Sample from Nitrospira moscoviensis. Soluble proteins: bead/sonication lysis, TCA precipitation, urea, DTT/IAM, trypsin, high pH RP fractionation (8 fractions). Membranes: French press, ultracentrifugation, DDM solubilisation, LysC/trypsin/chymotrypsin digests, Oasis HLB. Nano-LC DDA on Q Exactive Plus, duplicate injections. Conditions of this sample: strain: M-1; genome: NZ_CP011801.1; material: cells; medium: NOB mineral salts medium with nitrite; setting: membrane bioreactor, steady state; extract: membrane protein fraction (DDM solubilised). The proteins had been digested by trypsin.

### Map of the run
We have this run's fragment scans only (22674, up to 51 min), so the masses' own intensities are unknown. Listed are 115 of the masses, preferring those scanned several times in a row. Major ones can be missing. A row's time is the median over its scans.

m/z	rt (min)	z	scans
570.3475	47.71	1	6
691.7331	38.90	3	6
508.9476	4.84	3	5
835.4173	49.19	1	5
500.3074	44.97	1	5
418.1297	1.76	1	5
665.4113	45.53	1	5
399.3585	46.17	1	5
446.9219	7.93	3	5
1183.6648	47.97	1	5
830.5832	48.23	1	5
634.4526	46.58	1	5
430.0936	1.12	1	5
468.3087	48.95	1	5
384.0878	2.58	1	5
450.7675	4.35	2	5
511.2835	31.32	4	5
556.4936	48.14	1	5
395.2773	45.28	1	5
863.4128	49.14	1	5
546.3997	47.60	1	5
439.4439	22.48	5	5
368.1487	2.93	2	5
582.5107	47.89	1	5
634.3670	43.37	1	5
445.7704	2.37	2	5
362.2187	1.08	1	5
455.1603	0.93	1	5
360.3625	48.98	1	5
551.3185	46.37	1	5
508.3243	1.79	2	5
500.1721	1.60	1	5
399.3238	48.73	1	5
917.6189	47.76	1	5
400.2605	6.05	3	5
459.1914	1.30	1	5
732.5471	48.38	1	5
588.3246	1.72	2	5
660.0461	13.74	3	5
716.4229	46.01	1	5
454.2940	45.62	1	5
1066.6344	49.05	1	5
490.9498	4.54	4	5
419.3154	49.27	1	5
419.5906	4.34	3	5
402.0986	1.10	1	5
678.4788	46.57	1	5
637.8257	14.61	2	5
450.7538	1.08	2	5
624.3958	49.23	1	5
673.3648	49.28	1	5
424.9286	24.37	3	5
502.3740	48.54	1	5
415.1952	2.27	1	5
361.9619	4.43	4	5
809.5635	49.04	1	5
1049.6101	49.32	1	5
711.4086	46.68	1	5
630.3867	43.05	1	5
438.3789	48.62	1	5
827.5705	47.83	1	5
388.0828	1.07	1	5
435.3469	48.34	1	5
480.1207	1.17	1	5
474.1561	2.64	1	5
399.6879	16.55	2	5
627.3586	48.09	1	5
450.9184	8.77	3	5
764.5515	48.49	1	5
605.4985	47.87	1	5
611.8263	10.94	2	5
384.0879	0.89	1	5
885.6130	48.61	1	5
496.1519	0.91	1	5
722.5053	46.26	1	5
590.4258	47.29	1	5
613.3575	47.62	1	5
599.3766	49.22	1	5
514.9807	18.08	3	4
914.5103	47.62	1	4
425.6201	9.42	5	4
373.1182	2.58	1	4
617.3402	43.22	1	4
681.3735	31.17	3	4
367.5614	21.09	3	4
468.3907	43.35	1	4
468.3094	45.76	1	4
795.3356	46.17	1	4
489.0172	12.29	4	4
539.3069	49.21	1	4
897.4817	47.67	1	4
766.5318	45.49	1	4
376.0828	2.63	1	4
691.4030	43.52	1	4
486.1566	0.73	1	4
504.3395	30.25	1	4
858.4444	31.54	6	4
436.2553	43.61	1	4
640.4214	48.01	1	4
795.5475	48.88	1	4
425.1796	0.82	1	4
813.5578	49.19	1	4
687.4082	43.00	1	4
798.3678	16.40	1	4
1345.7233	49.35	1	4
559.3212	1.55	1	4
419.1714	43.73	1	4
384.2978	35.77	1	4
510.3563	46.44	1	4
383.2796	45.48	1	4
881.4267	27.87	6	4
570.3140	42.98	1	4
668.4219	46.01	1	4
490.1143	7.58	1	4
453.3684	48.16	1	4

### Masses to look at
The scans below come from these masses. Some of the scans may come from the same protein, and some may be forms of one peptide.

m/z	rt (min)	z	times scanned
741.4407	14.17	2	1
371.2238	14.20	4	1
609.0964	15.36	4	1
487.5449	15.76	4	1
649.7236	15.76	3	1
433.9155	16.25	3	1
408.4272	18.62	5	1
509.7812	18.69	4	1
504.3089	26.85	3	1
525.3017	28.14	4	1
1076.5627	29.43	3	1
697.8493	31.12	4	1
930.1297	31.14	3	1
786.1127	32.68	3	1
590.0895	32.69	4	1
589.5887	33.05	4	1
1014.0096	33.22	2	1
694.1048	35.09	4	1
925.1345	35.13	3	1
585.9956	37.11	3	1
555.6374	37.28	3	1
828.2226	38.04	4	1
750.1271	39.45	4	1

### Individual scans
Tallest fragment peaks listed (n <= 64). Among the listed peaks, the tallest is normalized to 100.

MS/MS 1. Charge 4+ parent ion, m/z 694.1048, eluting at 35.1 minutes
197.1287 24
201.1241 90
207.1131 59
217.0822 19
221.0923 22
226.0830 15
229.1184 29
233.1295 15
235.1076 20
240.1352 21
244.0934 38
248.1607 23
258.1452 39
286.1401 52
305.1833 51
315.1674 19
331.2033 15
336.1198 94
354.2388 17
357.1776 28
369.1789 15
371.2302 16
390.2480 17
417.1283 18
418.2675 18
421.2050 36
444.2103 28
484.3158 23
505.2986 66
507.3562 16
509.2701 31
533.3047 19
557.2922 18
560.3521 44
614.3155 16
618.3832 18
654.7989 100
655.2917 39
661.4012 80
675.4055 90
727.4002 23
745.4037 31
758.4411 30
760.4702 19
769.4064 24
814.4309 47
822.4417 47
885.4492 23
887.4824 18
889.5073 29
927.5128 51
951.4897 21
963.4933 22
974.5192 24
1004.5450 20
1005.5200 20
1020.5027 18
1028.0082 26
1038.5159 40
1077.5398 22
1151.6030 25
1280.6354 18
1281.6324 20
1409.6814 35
Fragment assignments: int GVT-H2O 240.14, int GVT 258.15, int GDI 286.14, y6++ 331.20, int YGD 336.12, int VTGL 371.23, y3 390.25, y5 560.35, y6 661.40, y7 760.47, y13++ 769.41, y15++ 885.45, y8 889.51, y17++ 963.49, y9 1004.55, y18++ 1028.01, y19++ 1077.54, y10 1151.60, y11 1280.64, y11 isotope 1281.63, y12 1409.68
Leading candidate: VAYGDIVEGVTMKEEFDEVTGLSRK at M+1 (very strong)

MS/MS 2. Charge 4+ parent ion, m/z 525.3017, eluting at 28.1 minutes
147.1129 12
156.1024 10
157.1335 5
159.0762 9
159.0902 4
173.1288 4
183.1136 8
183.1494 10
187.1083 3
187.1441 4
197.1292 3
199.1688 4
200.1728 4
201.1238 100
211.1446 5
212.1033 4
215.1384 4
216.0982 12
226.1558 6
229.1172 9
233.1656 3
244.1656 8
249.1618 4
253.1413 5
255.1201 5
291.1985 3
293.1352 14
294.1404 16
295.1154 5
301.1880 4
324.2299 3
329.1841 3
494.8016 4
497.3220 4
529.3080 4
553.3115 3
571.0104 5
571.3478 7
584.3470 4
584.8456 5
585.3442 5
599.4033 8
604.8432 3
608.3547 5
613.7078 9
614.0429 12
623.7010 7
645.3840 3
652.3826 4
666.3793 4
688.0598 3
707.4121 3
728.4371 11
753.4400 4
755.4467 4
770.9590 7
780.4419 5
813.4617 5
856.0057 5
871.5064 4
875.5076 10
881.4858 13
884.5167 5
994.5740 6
Fragment assignments: y1 147.11, int TG 159.08, int LP-CO 183.15, int IT-CO 187.14, int IT-H2O 197.13, a2 201.12, int LP 211.14, int IT 215.14, int TGG 216.10, y2-H2O 226.16, b2 229.12, y2 244.17, int ITGG 329.18, y8++ 494.80, int PRVAE 553.31, y15+++ 571.01, y15+++ isotope 571.35, y5 599.40, y17+++ 623.70, y6 728.44, y13++ 770.96, y15++ 856.01, y7 875.51, y16++ 884.52
Leading candidate: DITGGLPRVAELFEARKPK at M+1 (very strong)

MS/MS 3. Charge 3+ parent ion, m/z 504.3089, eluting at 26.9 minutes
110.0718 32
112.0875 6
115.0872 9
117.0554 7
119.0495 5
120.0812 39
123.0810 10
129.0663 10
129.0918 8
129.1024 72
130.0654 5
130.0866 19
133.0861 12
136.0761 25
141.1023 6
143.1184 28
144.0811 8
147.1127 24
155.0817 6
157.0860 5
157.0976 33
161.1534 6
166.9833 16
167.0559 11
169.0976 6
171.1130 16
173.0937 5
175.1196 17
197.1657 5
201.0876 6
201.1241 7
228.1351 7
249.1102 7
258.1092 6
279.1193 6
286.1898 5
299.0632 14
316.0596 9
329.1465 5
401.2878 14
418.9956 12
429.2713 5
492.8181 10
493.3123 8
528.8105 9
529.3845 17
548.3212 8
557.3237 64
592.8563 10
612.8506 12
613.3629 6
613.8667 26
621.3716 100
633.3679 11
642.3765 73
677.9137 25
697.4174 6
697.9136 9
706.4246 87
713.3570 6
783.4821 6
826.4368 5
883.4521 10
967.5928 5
Fragment assignments: imm R-NH3 112.09, int GA 129.07, a2 129.10, y1-NH3 130.09, int GI-CO 143.12, y1 147.11, b2 157.10, int GI 171.11, int AE-CO 173.09, int AE 201.09, int GIG 228.14, int GAE 258.11, y2-NH3 286.19, int GAEA 329.15, y8++ 492.82, y4 529.38, y10++ 592.86, y11-NH3++ 612.85, y11++ 621.37, y12++ 677.91, y13-H2O++ 697.42, y13-NH3++ 697.91, y13++ 706.42, y6-NH3 783.48
Leading candidate: VGIGAEAIRDLLRK (very strong)

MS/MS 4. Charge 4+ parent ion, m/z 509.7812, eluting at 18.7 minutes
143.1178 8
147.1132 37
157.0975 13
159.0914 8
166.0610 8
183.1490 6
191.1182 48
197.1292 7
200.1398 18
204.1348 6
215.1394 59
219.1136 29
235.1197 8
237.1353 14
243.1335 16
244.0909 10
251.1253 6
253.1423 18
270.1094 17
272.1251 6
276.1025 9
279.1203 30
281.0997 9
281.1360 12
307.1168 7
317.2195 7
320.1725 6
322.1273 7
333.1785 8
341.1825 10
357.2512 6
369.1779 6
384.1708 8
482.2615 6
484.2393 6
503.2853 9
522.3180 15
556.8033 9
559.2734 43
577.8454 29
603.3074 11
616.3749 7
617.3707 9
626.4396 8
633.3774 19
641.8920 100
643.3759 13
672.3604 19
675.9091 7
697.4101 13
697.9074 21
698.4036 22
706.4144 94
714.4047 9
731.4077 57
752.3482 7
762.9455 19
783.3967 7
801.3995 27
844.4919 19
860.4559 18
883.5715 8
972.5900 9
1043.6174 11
Fragment assignments: y1 147.11, b3 276.10, y9++ 522.32, y6 731.41, y14++ 762.95, y7 844.49, y8 972.59, y9 1043.62
Leading candidate: GAM(ox)VHPGDVLAKIPRETTK (strong)

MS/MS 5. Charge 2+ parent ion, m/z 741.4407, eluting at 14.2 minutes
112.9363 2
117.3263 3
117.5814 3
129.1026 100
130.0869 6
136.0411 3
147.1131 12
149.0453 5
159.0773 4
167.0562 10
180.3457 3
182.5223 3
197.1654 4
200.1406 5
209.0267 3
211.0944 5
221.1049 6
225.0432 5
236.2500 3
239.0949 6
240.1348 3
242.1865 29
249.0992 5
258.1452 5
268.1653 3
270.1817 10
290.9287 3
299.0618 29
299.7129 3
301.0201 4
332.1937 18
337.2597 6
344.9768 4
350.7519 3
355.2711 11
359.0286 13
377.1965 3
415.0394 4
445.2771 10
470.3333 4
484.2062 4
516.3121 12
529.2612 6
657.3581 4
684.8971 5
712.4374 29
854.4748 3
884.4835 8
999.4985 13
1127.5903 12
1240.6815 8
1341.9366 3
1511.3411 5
Fragment assignments: y1-H2O 129.10, y1-NH3 130.09, y1 147.11, b2 242.19, y2-NH3 258.15, int PVA 268.17, y3 332.19, b3-H2O 337.26, b3 355.27, y4 445.28, y5 516.31, y13++ 684.90, y7 712.44, y9 884.48, y12 1240.68
Leading candidate: IKIKDGDPVALGQK (very strong)

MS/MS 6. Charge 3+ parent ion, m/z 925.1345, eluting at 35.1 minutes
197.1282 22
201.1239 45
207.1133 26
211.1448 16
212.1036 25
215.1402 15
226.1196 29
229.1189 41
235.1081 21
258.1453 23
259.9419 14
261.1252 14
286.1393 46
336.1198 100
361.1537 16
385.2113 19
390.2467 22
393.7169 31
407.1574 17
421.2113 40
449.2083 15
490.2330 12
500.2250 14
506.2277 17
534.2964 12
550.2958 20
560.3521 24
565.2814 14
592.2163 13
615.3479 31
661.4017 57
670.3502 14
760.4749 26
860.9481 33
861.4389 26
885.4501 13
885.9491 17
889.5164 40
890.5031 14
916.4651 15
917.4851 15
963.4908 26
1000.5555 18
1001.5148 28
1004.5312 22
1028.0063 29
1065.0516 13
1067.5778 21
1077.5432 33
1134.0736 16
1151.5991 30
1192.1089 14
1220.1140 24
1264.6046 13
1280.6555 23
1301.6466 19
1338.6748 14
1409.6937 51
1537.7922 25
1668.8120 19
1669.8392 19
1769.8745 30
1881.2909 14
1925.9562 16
Fragment assignments: int GVT 258.15, int GDI 286.14, int YGD 336.12, int GDIV 385.21, y3 390.25, int AYGD 407.16, int TMKE 490.23, b5 506.23, y5 560.35, y6 661.40, y7 760.47, y15++ 885.45, y15++ isotope 885.95, y8 889.52, y17++ 963.49, y9 1004.53, y18++ 1028.01, y19++ 1077.54, y20++ 1134.07, y10 1151.60, y22++ 1220.11, y11 1280.66, y23++ 1301.65, y12 1409.69, y13 1537.79, y14 1668.81, y15 1769.87, y17 1925.96
Leading candidate: VAYGDIVEGVTMKEEFDEVTGLSRK at M+1 (very strong)

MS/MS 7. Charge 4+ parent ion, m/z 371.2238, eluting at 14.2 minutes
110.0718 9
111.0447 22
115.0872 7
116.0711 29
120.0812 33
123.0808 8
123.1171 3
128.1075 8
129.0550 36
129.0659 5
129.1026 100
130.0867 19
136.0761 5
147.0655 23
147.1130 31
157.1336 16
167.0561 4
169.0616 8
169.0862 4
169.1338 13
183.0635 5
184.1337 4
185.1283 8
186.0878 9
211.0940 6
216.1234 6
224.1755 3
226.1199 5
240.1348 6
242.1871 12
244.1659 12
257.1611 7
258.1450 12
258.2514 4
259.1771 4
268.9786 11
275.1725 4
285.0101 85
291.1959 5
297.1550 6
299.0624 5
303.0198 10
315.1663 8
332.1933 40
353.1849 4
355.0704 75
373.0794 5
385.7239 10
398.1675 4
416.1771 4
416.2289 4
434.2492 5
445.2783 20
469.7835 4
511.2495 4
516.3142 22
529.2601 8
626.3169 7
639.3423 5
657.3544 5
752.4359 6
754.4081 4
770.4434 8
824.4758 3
The same neutral mass as scan 5, in a different charge state and at about the same time. The peaks in common include scan 5's b2, y1, y3, y4 and y5.
Fragment assignments: y1-H2O 129.10, y1-NH3 130.09, y1 147.11, b3-H2O++ 169.13, b2-H2O 224.18, b2 242.19, y2-H2O 257.16, y2-NH3 258.15, y2 275.17, y3-NH3 315.17, y3 332.19, b7++ 385.72, int KDGD 416.18, b8++ 434.25, y4 445.28, y5 516.31, b7-H2O 752.44, b7 770.44
Leading candidate: IKIKDGDPVALGQK (very strong)

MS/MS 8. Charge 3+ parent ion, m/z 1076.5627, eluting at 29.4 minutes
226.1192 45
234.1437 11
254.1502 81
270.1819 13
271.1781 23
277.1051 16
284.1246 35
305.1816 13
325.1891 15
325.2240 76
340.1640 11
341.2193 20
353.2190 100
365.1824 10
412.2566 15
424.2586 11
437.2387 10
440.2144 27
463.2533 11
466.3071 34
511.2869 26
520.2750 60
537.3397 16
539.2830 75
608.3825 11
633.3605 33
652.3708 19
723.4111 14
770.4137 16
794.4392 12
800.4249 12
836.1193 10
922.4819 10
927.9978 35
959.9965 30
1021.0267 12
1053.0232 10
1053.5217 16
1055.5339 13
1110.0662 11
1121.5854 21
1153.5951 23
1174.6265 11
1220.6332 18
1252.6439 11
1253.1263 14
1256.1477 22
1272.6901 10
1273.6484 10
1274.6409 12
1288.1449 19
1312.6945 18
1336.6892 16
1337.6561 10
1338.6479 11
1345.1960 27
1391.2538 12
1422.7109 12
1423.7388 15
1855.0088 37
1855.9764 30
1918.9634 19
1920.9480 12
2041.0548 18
Fragment assignments: y2 234.14, int PVG 254.15, int GVI 270.18, b3 284.12, y3 305.18, int GVIA 341.22, int PVGV 353.22, b4-H2O 365.18, b5 440.21, y5 463.25, a6 511.29, y6 520.28, int PVGVIA 537.34, b6 539.28, y7 633.36, b7 652.37, b8 723.41, y8 770.41, b9 794.44, b10 922.48, y18-CH4SO++ 928.00, y18++ 960.00, y20-CH4SO++ 1021.03, y20++ 1053.02, y20++ isotope 1053.52, y11 1174.63, b24-NH3++ 1220.63, y24++ 1252.64, y25-CH4SO++ 1256.15, y25++ 1288.14, b26-H2O++ 1345.20, y13 1422.71, y18 1918.96, y20-CH4SO 2041.05
Leading candidate: GEPVGVIAAQSIGEPGTQLTM(ox)RTFHIGGTASK at M+1 (very strong)

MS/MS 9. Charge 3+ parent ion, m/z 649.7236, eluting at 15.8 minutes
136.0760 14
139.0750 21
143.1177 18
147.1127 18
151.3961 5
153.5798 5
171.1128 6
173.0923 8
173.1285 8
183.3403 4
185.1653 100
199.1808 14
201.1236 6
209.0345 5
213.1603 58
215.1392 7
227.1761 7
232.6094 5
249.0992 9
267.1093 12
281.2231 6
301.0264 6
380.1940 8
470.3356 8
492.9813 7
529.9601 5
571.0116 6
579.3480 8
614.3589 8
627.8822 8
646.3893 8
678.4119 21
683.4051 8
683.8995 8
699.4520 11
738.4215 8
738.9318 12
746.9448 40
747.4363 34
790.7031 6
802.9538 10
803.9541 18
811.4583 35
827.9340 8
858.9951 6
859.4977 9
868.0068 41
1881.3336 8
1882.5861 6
Fragment assignments: y1 147.11, int SI-CO 173.13, a2 185.17, int II-CO 199.18, int SI 201.12, b2 213.16, y4-NH3++ 215.14, int II 227.18, int EH-H2O 249.10, int EH 267.11, int IEH 380.19, y11++ 627.88, y12++ 678.41, y6 699.45, y13-NH3++ 738.42, y13++ 746.94, y14-NH3++ 802.95, y14++ 811.46, y15-H2O++ 859.00, y15-NH3++ 859.50, y15++ 868.01
Leading candidate: VIIEHTGQTLRPRVSIK (strong)

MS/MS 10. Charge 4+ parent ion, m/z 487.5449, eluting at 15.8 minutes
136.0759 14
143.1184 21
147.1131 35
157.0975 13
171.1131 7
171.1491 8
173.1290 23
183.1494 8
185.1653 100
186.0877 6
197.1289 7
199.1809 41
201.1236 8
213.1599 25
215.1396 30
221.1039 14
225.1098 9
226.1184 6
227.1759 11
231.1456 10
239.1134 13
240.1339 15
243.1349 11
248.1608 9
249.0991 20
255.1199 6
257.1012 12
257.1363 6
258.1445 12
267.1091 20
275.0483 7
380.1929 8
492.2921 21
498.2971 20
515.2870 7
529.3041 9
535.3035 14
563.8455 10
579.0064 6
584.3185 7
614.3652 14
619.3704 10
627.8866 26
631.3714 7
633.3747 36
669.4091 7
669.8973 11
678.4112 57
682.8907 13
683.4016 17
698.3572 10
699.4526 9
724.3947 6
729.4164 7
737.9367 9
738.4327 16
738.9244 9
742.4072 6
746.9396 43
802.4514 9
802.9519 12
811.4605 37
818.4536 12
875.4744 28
Same neutral mass as scan 9, at another charge and at about the same time. The peaks in common include scan 9's b2, y1, y6, y11++, y12++, y13++ and y14++.
Fragment assignments: y1 147.11, int SI-CO 173.13, a2 185.17, int GQ 186.09, int II-CO 199.18, int SI 201.12, b2 213.16, y4-NH3++ 215.14, int HT-H2O 221.10, int II 227.18, int HT 239.11, int IE 243.13, int EH-H2O 249.10, int EH 267.11, int IEH 380.19, y13+++ 498.30, y15+++ 579.01, y11-NH3++ 619.37, y11++ 627.89, y12-H2O++ 669.41, y12-NH3++ 669.90, y12++ 678.41, y6 699.45, y13-H2O++ 737.94, y13-NH3++ 738.43, y13++ 746.94, y14-H2O++ 802.45, y14-NH3++ 802.95, y14++ 811.46
Leading candidate: VIIEHTGQTLRPRVSIK (strong)

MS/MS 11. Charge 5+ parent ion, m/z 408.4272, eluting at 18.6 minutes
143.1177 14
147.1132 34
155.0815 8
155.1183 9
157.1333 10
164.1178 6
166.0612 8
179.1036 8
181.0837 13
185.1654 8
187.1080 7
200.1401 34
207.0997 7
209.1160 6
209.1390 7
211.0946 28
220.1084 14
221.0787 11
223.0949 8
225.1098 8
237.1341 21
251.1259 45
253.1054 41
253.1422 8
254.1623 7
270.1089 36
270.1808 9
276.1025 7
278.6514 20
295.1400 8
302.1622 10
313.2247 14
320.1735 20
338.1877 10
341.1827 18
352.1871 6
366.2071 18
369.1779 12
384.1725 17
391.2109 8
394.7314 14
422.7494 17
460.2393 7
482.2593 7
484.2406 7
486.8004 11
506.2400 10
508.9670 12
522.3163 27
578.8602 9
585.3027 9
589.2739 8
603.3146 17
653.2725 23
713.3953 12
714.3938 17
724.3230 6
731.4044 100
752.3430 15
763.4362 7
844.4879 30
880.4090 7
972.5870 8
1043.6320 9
Fragment assignments: y1 147.11, int PGD 270.11, b3 276.10, int LAK 313.22, y6++ 366.21, int PGDV 369.18, int M(ox)VH 384.17, int VHPG 391.21, y7++ 422.75, y4-H2O 460.24, int PGDVL 482.26, y8++ 486.80, y14+++ 508.97, y9++ 522.32, y10++ 578.86, int PRETT 585.30, y6-H2O 713.40, y6-H2O isotope 714.39, y6 731.40, y7 844.49, b9 880.41, y8 972.59, y9 1043.63
Leading candidate: GAM(ox)VHPGDVLAKIPRETTK at M+2 (strong)

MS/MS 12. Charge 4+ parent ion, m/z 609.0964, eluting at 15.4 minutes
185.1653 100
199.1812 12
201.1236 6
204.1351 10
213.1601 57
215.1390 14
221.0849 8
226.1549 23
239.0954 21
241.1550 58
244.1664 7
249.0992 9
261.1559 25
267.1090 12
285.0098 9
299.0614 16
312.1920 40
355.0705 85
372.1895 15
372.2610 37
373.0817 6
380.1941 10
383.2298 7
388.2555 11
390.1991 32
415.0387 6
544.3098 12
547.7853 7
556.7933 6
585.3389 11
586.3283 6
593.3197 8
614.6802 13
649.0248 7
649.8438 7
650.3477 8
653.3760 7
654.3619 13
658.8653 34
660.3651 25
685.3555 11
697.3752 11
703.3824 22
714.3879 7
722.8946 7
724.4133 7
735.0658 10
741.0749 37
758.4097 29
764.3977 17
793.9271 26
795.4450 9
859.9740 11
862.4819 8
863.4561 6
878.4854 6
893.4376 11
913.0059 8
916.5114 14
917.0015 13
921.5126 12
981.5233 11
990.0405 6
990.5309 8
Relative to scan 10, this peptide measures about 486.21 Da heavier. Recurring here: scan 10's b2. Shifted by that mass, divided by the ion's charge: that scan's y12++ to 921.51 (y17++ here), y13++ to 990.04 (y18++ here), y13+++ to 660.37 (y18+++ here), y15+++ to 741.07 (y20+++ here).
Fragment assignments: a2 185.17, y2 204.14, b2 213.16, y3 261.16, y4-H2O 372.19, int IEH 380.19, y4 390.20, y17+++ 614.68, y18+++ 660.37, y19+++ 703.38, y20+++ 741.07, y16-NH3++ 862.48, y17-NH3++ 913.01, y17++ 921.51, y18-NH3++ 981.52, y18++ 990.04
Leading candidate: VIIEHTGQTLRPRVSIKDEGGK (strong)

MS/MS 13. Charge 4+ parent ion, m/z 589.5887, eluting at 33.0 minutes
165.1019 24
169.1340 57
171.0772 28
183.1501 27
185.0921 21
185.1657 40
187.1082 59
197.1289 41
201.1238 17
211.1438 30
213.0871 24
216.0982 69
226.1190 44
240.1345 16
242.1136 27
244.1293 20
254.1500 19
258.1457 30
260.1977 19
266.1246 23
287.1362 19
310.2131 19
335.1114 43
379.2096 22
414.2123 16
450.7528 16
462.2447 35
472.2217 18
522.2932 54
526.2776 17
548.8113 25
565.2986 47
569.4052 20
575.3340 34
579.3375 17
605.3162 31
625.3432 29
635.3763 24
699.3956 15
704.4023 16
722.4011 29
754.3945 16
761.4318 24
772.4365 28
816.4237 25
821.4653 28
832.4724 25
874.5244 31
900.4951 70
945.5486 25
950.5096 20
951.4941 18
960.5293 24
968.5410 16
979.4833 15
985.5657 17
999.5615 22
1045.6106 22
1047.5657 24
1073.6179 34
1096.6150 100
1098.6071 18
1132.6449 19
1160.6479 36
Fragment assignments: b2 187.11, int SGA 216.10, b3-H2O 226.12, b3 244.13, int PVG 254.15, y2-H2O 258.15, int GAH 266.12, int SGAA 287.14, int LPV 310.21, int GAHI 379.21, y8++ 450.75, int PVGAH 462.24, y4 522.29, y10++ 548.81, b12-NH3++ 565.30, int PVGAHI 575.33, y5 635.38, y6 772.44, y8 900.50, y18++ 985.57, y9 999.56, y10 1096.62
Leading candidate: VSGAAGTVARYLLPVGAHIFVEK (strong)

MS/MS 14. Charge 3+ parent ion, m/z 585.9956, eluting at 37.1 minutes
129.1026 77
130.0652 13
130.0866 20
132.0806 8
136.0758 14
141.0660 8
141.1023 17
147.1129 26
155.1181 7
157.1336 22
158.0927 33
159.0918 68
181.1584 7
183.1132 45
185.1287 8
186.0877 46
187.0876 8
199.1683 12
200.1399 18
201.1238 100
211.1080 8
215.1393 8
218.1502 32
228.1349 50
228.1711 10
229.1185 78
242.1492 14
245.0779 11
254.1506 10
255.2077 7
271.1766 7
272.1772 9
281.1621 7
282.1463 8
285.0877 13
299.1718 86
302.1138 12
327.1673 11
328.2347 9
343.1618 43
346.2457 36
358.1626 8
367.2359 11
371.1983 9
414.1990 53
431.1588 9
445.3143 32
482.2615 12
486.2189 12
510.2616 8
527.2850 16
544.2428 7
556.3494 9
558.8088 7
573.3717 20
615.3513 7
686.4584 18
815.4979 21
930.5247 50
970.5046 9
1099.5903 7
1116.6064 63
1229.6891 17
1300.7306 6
Fragment assignments: y1-H2O 129.10, y1-NH3 130.09, y1 147.11, int AL-CO 157.13, int NA-CO 158.09, imm W 159.09, int AL 185.13, int NA 186.09, y2-H2O 200.14, a2 201.12, b2-H2O 211.11, y2 218.15, int IN 228.13, int VK 228.17, b2 229.12, int LQ 242.15, int DE 245.08, int INA 299.17, int WD 302.11, y3-H2O 328.23, int DIN 343.16, y3 346.25, int DEL 358.16, int DINA 414.20, int WDE 431.16, y4 445.31, int DELQ 486.22, b5-NH3 510.26, b5 527.29, int LWDE 544.24, y5-NH3 556.35, y9++ 558.81, y5 573.37, y10++ 615.35, y6 686.46, y7 815.50, y8 930.52, y9-NH3 1099.59, y9 1116.61, y10 1229.69, y11 1300.73
Leading candidate: IDINALWDELQVKAK (very strong)

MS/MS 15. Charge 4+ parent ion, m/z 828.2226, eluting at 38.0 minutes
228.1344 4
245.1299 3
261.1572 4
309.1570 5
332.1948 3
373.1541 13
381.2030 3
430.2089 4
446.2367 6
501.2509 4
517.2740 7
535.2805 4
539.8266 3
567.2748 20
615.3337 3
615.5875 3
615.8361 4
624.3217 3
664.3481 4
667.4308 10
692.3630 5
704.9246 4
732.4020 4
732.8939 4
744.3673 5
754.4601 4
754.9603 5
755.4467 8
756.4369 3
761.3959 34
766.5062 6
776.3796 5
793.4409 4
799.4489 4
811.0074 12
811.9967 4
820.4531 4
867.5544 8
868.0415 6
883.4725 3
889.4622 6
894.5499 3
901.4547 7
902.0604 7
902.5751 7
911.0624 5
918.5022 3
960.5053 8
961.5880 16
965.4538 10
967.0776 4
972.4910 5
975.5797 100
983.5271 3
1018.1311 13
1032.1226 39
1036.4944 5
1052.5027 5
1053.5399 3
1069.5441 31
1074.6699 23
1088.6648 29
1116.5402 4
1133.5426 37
Fragment assignments: int VQ 228.13, int PF 245.13, y2 261.16, y3 332.19, int PAGM(ox) 373.15, y7++ 381.20, int PFAN 430.21, y4 446.24, int PFANA 501.25, y5 517.27, y11-CH4SO++ 535.28, b11-H2O++ 539.83, y11++ 567.27, y6 664.35, b7 667.43, b14++ 704.92, y7-NH3 744.37, b15++ 754.46, b15++ isotope 754.96, y7 761.40, b8 766.51, b16++ 811.01, b17++ 867.55, b9 894.55, y9-CH4SO 901.45, b18-H2O++ 902.06, b18++ 911.06, y9 965.45, b19-NH3++ 967.08, y10-CH4SO 972.49, b19++ 975.58, b20++ 1032.12, y10 1036.49, y11-CH4SO 1069.54, b21++ 1088.66, y11 1133.54
Leading candidate: VRIGGALVQTTVGRVLLSEILPAGM(ox)PFANANK at M+1 (very strong)

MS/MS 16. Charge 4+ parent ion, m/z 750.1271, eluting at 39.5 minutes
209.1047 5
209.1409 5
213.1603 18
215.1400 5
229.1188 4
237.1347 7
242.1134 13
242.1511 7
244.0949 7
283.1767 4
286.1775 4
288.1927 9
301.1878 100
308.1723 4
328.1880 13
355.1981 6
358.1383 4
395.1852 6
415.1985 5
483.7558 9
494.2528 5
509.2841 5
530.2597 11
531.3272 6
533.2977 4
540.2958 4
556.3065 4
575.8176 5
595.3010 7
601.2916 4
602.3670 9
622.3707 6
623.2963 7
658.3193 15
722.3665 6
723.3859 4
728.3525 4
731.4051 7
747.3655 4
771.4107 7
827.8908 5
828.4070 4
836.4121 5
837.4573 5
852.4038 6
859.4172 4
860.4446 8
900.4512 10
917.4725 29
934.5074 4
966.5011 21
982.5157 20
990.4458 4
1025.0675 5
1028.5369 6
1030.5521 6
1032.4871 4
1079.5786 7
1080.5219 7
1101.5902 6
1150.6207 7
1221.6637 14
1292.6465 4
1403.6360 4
Fragment assignments: b2 213.16, int LGA 242.15, y3-H2O 283.18, y3 301.19, int AHV 308.17, b3 328.19, int WAH 395.19, int DIW 415.20, int WAHV 494.25, b9-H2O++ 509.28, y6 530.26, y7 601.29, y8 658.32, b13-NH3++ 723.39, y9 771.41, y17++ 852.40, y10 900.45, b8 934.51, y11 1028.54, b11 1292.65
Leading candidate: VIDIWAHVTEQVANEMMKELGAGGDPGK at M+2 (strong)

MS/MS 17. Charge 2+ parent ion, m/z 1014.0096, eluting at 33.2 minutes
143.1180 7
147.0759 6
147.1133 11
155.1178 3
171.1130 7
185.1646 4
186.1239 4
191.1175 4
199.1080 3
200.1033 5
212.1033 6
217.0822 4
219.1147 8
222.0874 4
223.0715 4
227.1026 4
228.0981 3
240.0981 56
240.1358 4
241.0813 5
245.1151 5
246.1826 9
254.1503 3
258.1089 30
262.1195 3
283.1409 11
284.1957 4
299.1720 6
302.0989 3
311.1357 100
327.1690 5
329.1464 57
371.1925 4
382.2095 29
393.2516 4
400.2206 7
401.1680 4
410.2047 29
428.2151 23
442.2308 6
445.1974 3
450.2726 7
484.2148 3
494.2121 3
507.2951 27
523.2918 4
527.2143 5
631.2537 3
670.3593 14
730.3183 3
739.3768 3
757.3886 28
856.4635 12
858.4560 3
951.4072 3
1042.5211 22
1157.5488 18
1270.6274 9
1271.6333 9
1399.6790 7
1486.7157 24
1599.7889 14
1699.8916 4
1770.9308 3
Fragment assignments: int AV-CO 143.12, y1 147.11, int AV 171.11, int QA 200.10, int SE 217.08, b2-H2O 240.10, b2-NH3 241.08, y2 246.18, b2 258.11, int GGF 262.12, int AVI 284.20, int QAV 299.17, int DGE 302.10, b3-H2O 311.14, b3 329.15, y3 393.25, a4 400.22, int DGEV 401.17, b4-H2O 410.20, b4 428.22, int SEID 445.20, y4 450.27, y5 507.30, b5-H2O 523.29, y6 670.36, y7 757.39, y8 856.46, b10 1042.52, y11 1157.55, b12 1270.63, b12 isotope 1271.63, y13 1399.68, y14 1486.72, y15 1599.79
Leading candidate: EQAVISEIDGEVSYGGFVK (very strong)

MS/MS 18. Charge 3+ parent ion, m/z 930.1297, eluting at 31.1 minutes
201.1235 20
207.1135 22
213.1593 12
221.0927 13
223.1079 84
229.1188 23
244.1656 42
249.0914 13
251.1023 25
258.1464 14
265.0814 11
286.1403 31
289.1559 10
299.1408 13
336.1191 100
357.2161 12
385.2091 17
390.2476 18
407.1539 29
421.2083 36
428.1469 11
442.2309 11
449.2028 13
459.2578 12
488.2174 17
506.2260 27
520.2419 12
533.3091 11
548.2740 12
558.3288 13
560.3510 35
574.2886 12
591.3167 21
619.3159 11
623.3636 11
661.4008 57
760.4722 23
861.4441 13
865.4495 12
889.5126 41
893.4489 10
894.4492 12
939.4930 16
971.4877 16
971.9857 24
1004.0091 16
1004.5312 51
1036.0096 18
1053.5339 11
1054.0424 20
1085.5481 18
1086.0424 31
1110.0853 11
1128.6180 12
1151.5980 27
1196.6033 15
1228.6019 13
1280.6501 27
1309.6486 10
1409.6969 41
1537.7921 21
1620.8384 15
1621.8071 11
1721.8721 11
Fragment assignments: int GVT 258.15, int GDI 286.14, int YGD 336.12, int GDIV 385.21, y3 390.25, int YGDI 449.20, b5-H2O 488.22, b5 506.23, y5 560.35, a6 591.32, b6 619.32, y6 661.40, y7 760.47, y15-CH4SO++ 861.44, y8 889.51, y15++ 893.45, y17-CH4SO++ 939.49, y17++ 971.49, y17++ isotope 971.99, y18-CH4SO++ 1004.01, y9 1004.53, y18++ 1036.01, y19++ 1085.55, y19++ isotope 1086.04, y10 1151.60, y11 1280.65, y23++ 1309.65, y12 1409.70, y13 1537.79, y14-CH4SO 1620.84, y15-CH4SO 1721.87
Leading candidate: VAYGDIVEGVTM(ox)KEEFDEVTGLSRK (very strong)

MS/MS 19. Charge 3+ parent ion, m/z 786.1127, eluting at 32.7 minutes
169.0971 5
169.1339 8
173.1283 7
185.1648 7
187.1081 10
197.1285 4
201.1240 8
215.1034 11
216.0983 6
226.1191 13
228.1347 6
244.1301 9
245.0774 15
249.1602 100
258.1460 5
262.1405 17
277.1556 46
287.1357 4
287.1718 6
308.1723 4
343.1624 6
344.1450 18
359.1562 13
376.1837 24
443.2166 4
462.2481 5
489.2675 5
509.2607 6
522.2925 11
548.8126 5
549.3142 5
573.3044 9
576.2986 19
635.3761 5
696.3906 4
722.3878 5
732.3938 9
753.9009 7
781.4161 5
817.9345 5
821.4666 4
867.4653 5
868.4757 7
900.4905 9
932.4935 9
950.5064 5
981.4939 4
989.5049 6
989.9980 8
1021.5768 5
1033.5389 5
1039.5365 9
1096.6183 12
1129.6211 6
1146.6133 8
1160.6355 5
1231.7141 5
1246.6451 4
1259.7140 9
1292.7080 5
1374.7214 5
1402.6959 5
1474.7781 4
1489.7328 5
Fragment assignments: b2-H2O 169.10, b2 187.11, b3-H2O 226.12, b3 244.13, y2-H2O 258.15, b6 443.22, y4 522.29, y10++ 548.81, y10++ isotope 549.31, y5 635.38, y14++ 821.47, y8 900.49, b11 1033.54, y10 1096.62, b12-NH3 1129.62, b12 1146.61, a13 1231.71, b13 1259.71
Leading candidate: VSGAAGTVARYLLPVGAHIFVEK at M+1 (strong)

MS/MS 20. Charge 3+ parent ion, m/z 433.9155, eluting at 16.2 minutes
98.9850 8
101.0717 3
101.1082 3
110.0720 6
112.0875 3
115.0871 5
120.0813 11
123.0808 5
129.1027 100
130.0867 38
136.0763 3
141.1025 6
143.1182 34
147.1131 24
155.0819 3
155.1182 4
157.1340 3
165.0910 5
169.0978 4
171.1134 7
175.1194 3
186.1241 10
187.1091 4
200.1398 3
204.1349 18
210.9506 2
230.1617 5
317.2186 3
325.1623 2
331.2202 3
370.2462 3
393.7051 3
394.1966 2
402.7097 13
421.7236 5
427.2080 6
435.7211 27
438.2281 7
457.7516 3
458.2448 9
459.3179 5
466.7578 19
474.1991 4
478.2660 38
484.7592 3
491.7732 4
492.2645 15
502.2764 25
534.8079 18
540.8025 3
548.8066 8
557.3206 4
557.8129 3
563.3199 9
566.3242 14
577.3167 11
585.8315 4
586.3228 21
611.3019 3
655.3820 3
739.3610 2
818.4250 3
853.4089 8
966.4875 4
Fragment assignments: imm Q 101.07, imm K 101.11, imm R-NH3 112.09, imm F 120.08, y1-H2O 129.10, y1-NH3 130.09, y1 147.11, y2-H2O 186.12, y2-NH3 187.11, y2 204.13, y3 317.22, b3 325.16, b7-NH3++ 427.21, b7++ 435.72, b8++ 492.26, b9++ 548.81, b10++ 577.32, b5-NH3 611.30, y6-NH3 655.38, b6-NH3 739.36, b7-NH3 853.41, b8-NH3 966.49
Leading candidate: (pyro)-QGRFRQNLLGK (strong)

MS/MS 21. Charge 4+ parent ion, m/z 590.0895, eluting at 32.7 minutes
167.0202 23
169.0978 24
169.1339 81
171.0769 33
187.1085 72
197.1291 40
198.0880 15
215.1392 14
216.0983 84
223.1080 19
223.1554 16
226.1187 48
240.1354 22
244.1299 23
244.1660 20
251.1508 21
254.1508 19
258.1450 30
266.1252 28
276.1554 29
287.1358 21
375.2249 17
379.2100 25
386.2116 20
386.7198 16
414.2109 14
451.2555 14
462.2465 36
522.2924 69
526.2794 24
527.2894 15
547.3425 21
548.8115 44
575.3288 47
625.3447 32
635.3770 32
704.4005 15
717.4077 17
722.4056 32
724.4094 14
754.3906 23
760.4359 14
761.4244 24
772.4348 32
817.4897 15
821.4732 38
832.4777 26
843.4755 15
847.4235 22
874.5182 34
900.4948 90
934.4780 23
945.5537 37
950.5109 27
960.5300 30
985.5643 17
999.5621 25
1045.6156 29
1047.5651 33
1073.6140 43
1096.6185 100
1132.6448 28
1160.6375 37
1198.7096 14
Fragment assignments: b2-H2O 169.10, b2 187.11, int SGA-H2O 198.09, int SGA 216.10, b3-H2O 226.12, b3 244.13, int PVG 254.15, y2-H2O 258.15, int GAH 266.13, y2 276.16, int SGAA 287.14, y3 375.22, int GAHI 379.21, y6++ 386.72, int PVGAH 462.25, y4 522.29, y10++ 548.81, int PVGAHI 575.33, y5 635.38, y6 772.43, y14++ 821.47, y7 843.48, y8 900.49, y18++ 985.56, y9 999.56, y10 1096.62
Leading candidate: VSGAAGTVARYLLPVGAHIFVEK at M+2 (very strong)

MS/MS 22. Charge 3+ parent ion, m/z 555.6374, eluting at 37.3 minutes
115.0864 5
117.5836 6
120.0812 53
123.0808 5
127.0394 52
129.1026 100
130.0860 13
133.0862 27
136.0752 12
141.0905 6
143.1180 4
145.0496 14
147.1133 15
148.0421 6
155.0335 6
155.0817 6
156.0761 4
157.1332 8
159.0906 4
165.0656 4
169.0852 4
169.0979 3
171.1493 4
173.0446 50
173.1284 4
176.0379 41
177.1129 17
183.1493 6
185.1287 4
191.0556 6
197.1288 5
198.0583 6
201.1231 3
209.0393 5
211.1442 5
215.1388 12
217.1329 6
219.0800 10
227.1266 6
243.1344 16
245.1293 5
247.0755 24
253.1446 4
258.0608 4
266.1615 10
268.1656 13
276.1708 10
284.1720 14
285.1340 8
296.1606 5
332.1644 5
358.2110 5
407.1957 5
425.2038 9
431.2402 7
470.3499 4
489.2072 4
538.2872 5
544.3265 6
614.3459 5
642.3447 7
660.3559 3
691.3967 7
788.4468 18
Fragment assignments: imm F 120.08, y1-H2O 129.10, y1-NH3 130.09, y1 147.11, a1 148.04, b1 176.04, a2 219.08, b2 247.08, y2-H2O 266.16, y2 284.17, b3-CH4SO 296.16, a3 332.16, int PFI 358.21, b4-CH4SO 425.20, y3 431.24, b4 489.21, b5-CH4SO 538.29, y4 544.33, int PFIFH 642.34, y5 691.40, y6 788.45
Leading candidate: (fo)-M(ox)ALELFKPFIFHK (strong)

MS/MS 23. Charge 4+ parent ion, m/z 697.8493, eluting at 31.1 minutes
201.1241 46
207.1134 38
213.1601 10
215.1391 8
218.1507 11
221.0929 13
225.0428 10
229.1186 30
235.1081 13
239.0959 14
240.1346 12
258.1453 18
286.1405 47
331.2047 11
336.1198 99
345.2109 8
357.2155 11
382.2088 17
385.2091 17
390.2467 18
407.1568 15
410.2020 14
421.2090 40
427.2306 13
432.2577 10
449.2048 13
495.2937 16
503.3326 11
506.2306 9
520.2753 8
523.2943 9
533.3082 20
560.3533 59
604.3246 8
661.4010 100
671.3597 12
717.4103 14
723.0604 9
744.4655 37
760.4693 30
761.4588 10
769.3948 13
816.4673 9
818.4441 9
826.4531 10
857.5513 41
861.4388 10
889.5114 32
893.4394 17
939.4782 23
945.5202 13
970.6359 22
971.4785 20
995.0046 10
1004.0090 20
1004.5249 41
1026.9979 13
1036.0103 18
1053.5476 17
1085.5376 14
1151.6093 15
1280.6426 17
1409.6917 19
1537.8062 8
The same neutral mass as scan 18, at another charge and at about the same time. The peaks in common include scan 18's y10, y11, y12, y13, y15++, y17++, y18++ and y19++.
Fragment assignments: int GVT-H2O 240.13, int GVT 258.15, int GDI 286.14, y6++ 331.20, int YGD 336.12, int GDIV 385.21, y3 390.25, int AYGD 407.16, int YGDI 449.20, y4 503.33, b5 506.23, y5 560.35, y6 661.40, y7 760.47, y13++ 769.39, y15-CH4SO++ 861.44, y8 889.51, y15++ 893.44, y17++ 971.48, y18-CH4SO++ 1004.01, y9 1004.52, y18-H2O++ 1027.00, y18++ 1036.01, y19-CH4SO++ 1053.55, y19++ 1085.54, y10 1151.61, y11 1280.64, y12 1409.69, y13 1537.81
Leading candidate: VAYGDIVEGVTM(ox)KEEFDEVTGLSRK (very strong)

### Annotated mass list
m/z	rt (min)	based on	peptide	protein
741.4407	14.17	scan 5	IKIKDGDPVALGQK	rpoC
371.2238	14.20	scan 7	IKIKDGDPVALGQK	rpoC
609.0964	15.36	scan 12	VIIEHTGQTLRPRVSIKDEGGK	rpoC
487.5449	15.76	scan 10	VIIEHTGQTLRPRVSIK	rpoC
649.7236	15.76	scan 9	VIIEHTGQTLRPRVSIK	rpoC
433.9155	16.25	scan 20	(pyro)-QGRFRQNLLGK	rpoC
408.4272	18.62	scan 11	GAM(ox)VHPGDVLAKIPRETTK at M+2	rpoC
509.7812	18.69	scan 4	GAM(ox)VHPGDVLAKIPRETTK	rpoC
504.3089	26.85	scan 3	VGIGAEAIRDLLRK	rpoC
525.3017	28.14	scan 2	DITGGLPRVAELFEARKPK at M+1	rpoC
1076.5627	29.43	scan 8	GEPVGVIAAQSIGEPGTQLTM(ox)RTFHIGGTASK at M+1	rpoC
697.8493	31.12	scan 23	VAYGDIVEGVTM(ox)KEEFDEVTGLSRK	rpoC
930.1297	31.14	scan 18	VAYGDIVEGVTM(ox)KEEFDEVTGLSRK	rpoC
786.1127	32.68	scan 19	VSGAAGTVARYLLPVGAHIFVEK at M+1	rpoC
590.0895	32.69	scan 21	VSGAAGTVARYLLPVGAHIFVEK at M+2	rpoC
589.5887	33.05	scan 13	VSGAAGTVARYLLPVGAHIFVEK	rpoC
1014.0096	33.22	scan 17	EQAVISEIDGEVSYGGFVK	rpoC
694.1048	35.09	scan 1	VAYGDIVEGVTMKEEFDEVTGLSRK at M+1	rpoC
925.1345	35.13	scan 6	VAYGDIVEGVTMKEEFDEVTGLSRK at M+1	rpoC
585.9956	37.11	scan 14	IDINALWDELQVKAK	rpoC
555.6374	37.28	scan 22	(fo)-M(ox)ALELFKPFIFHK	rpoC
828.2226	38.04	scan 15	VRIGGALVQTTVGRVLLSEILPAGM(ox)PFANANK at M+1	rpoC
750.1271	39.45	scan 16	VIDIWAHVTEQVANEMMKELGAGGDPGK at M+2	rpoC

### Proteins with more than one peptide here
- Scans 1, 2, 3, 4, 5, 6, 7, 8, 9, 10, 11, 12, 13, 14, 15, 16, 17, 18, 19, 20, 21, 22 and 23: 15 peptides of DNA-directed RNA polymerase subunit beta' (rpoC, A0A0K2G9J9). These scans cover residues 179-207, 336-346, 373-385, 551-582, 670-697, 894-925, 997-1010, 1029-1075, 1079-1120 and 1123-1160 of its 1395 residues.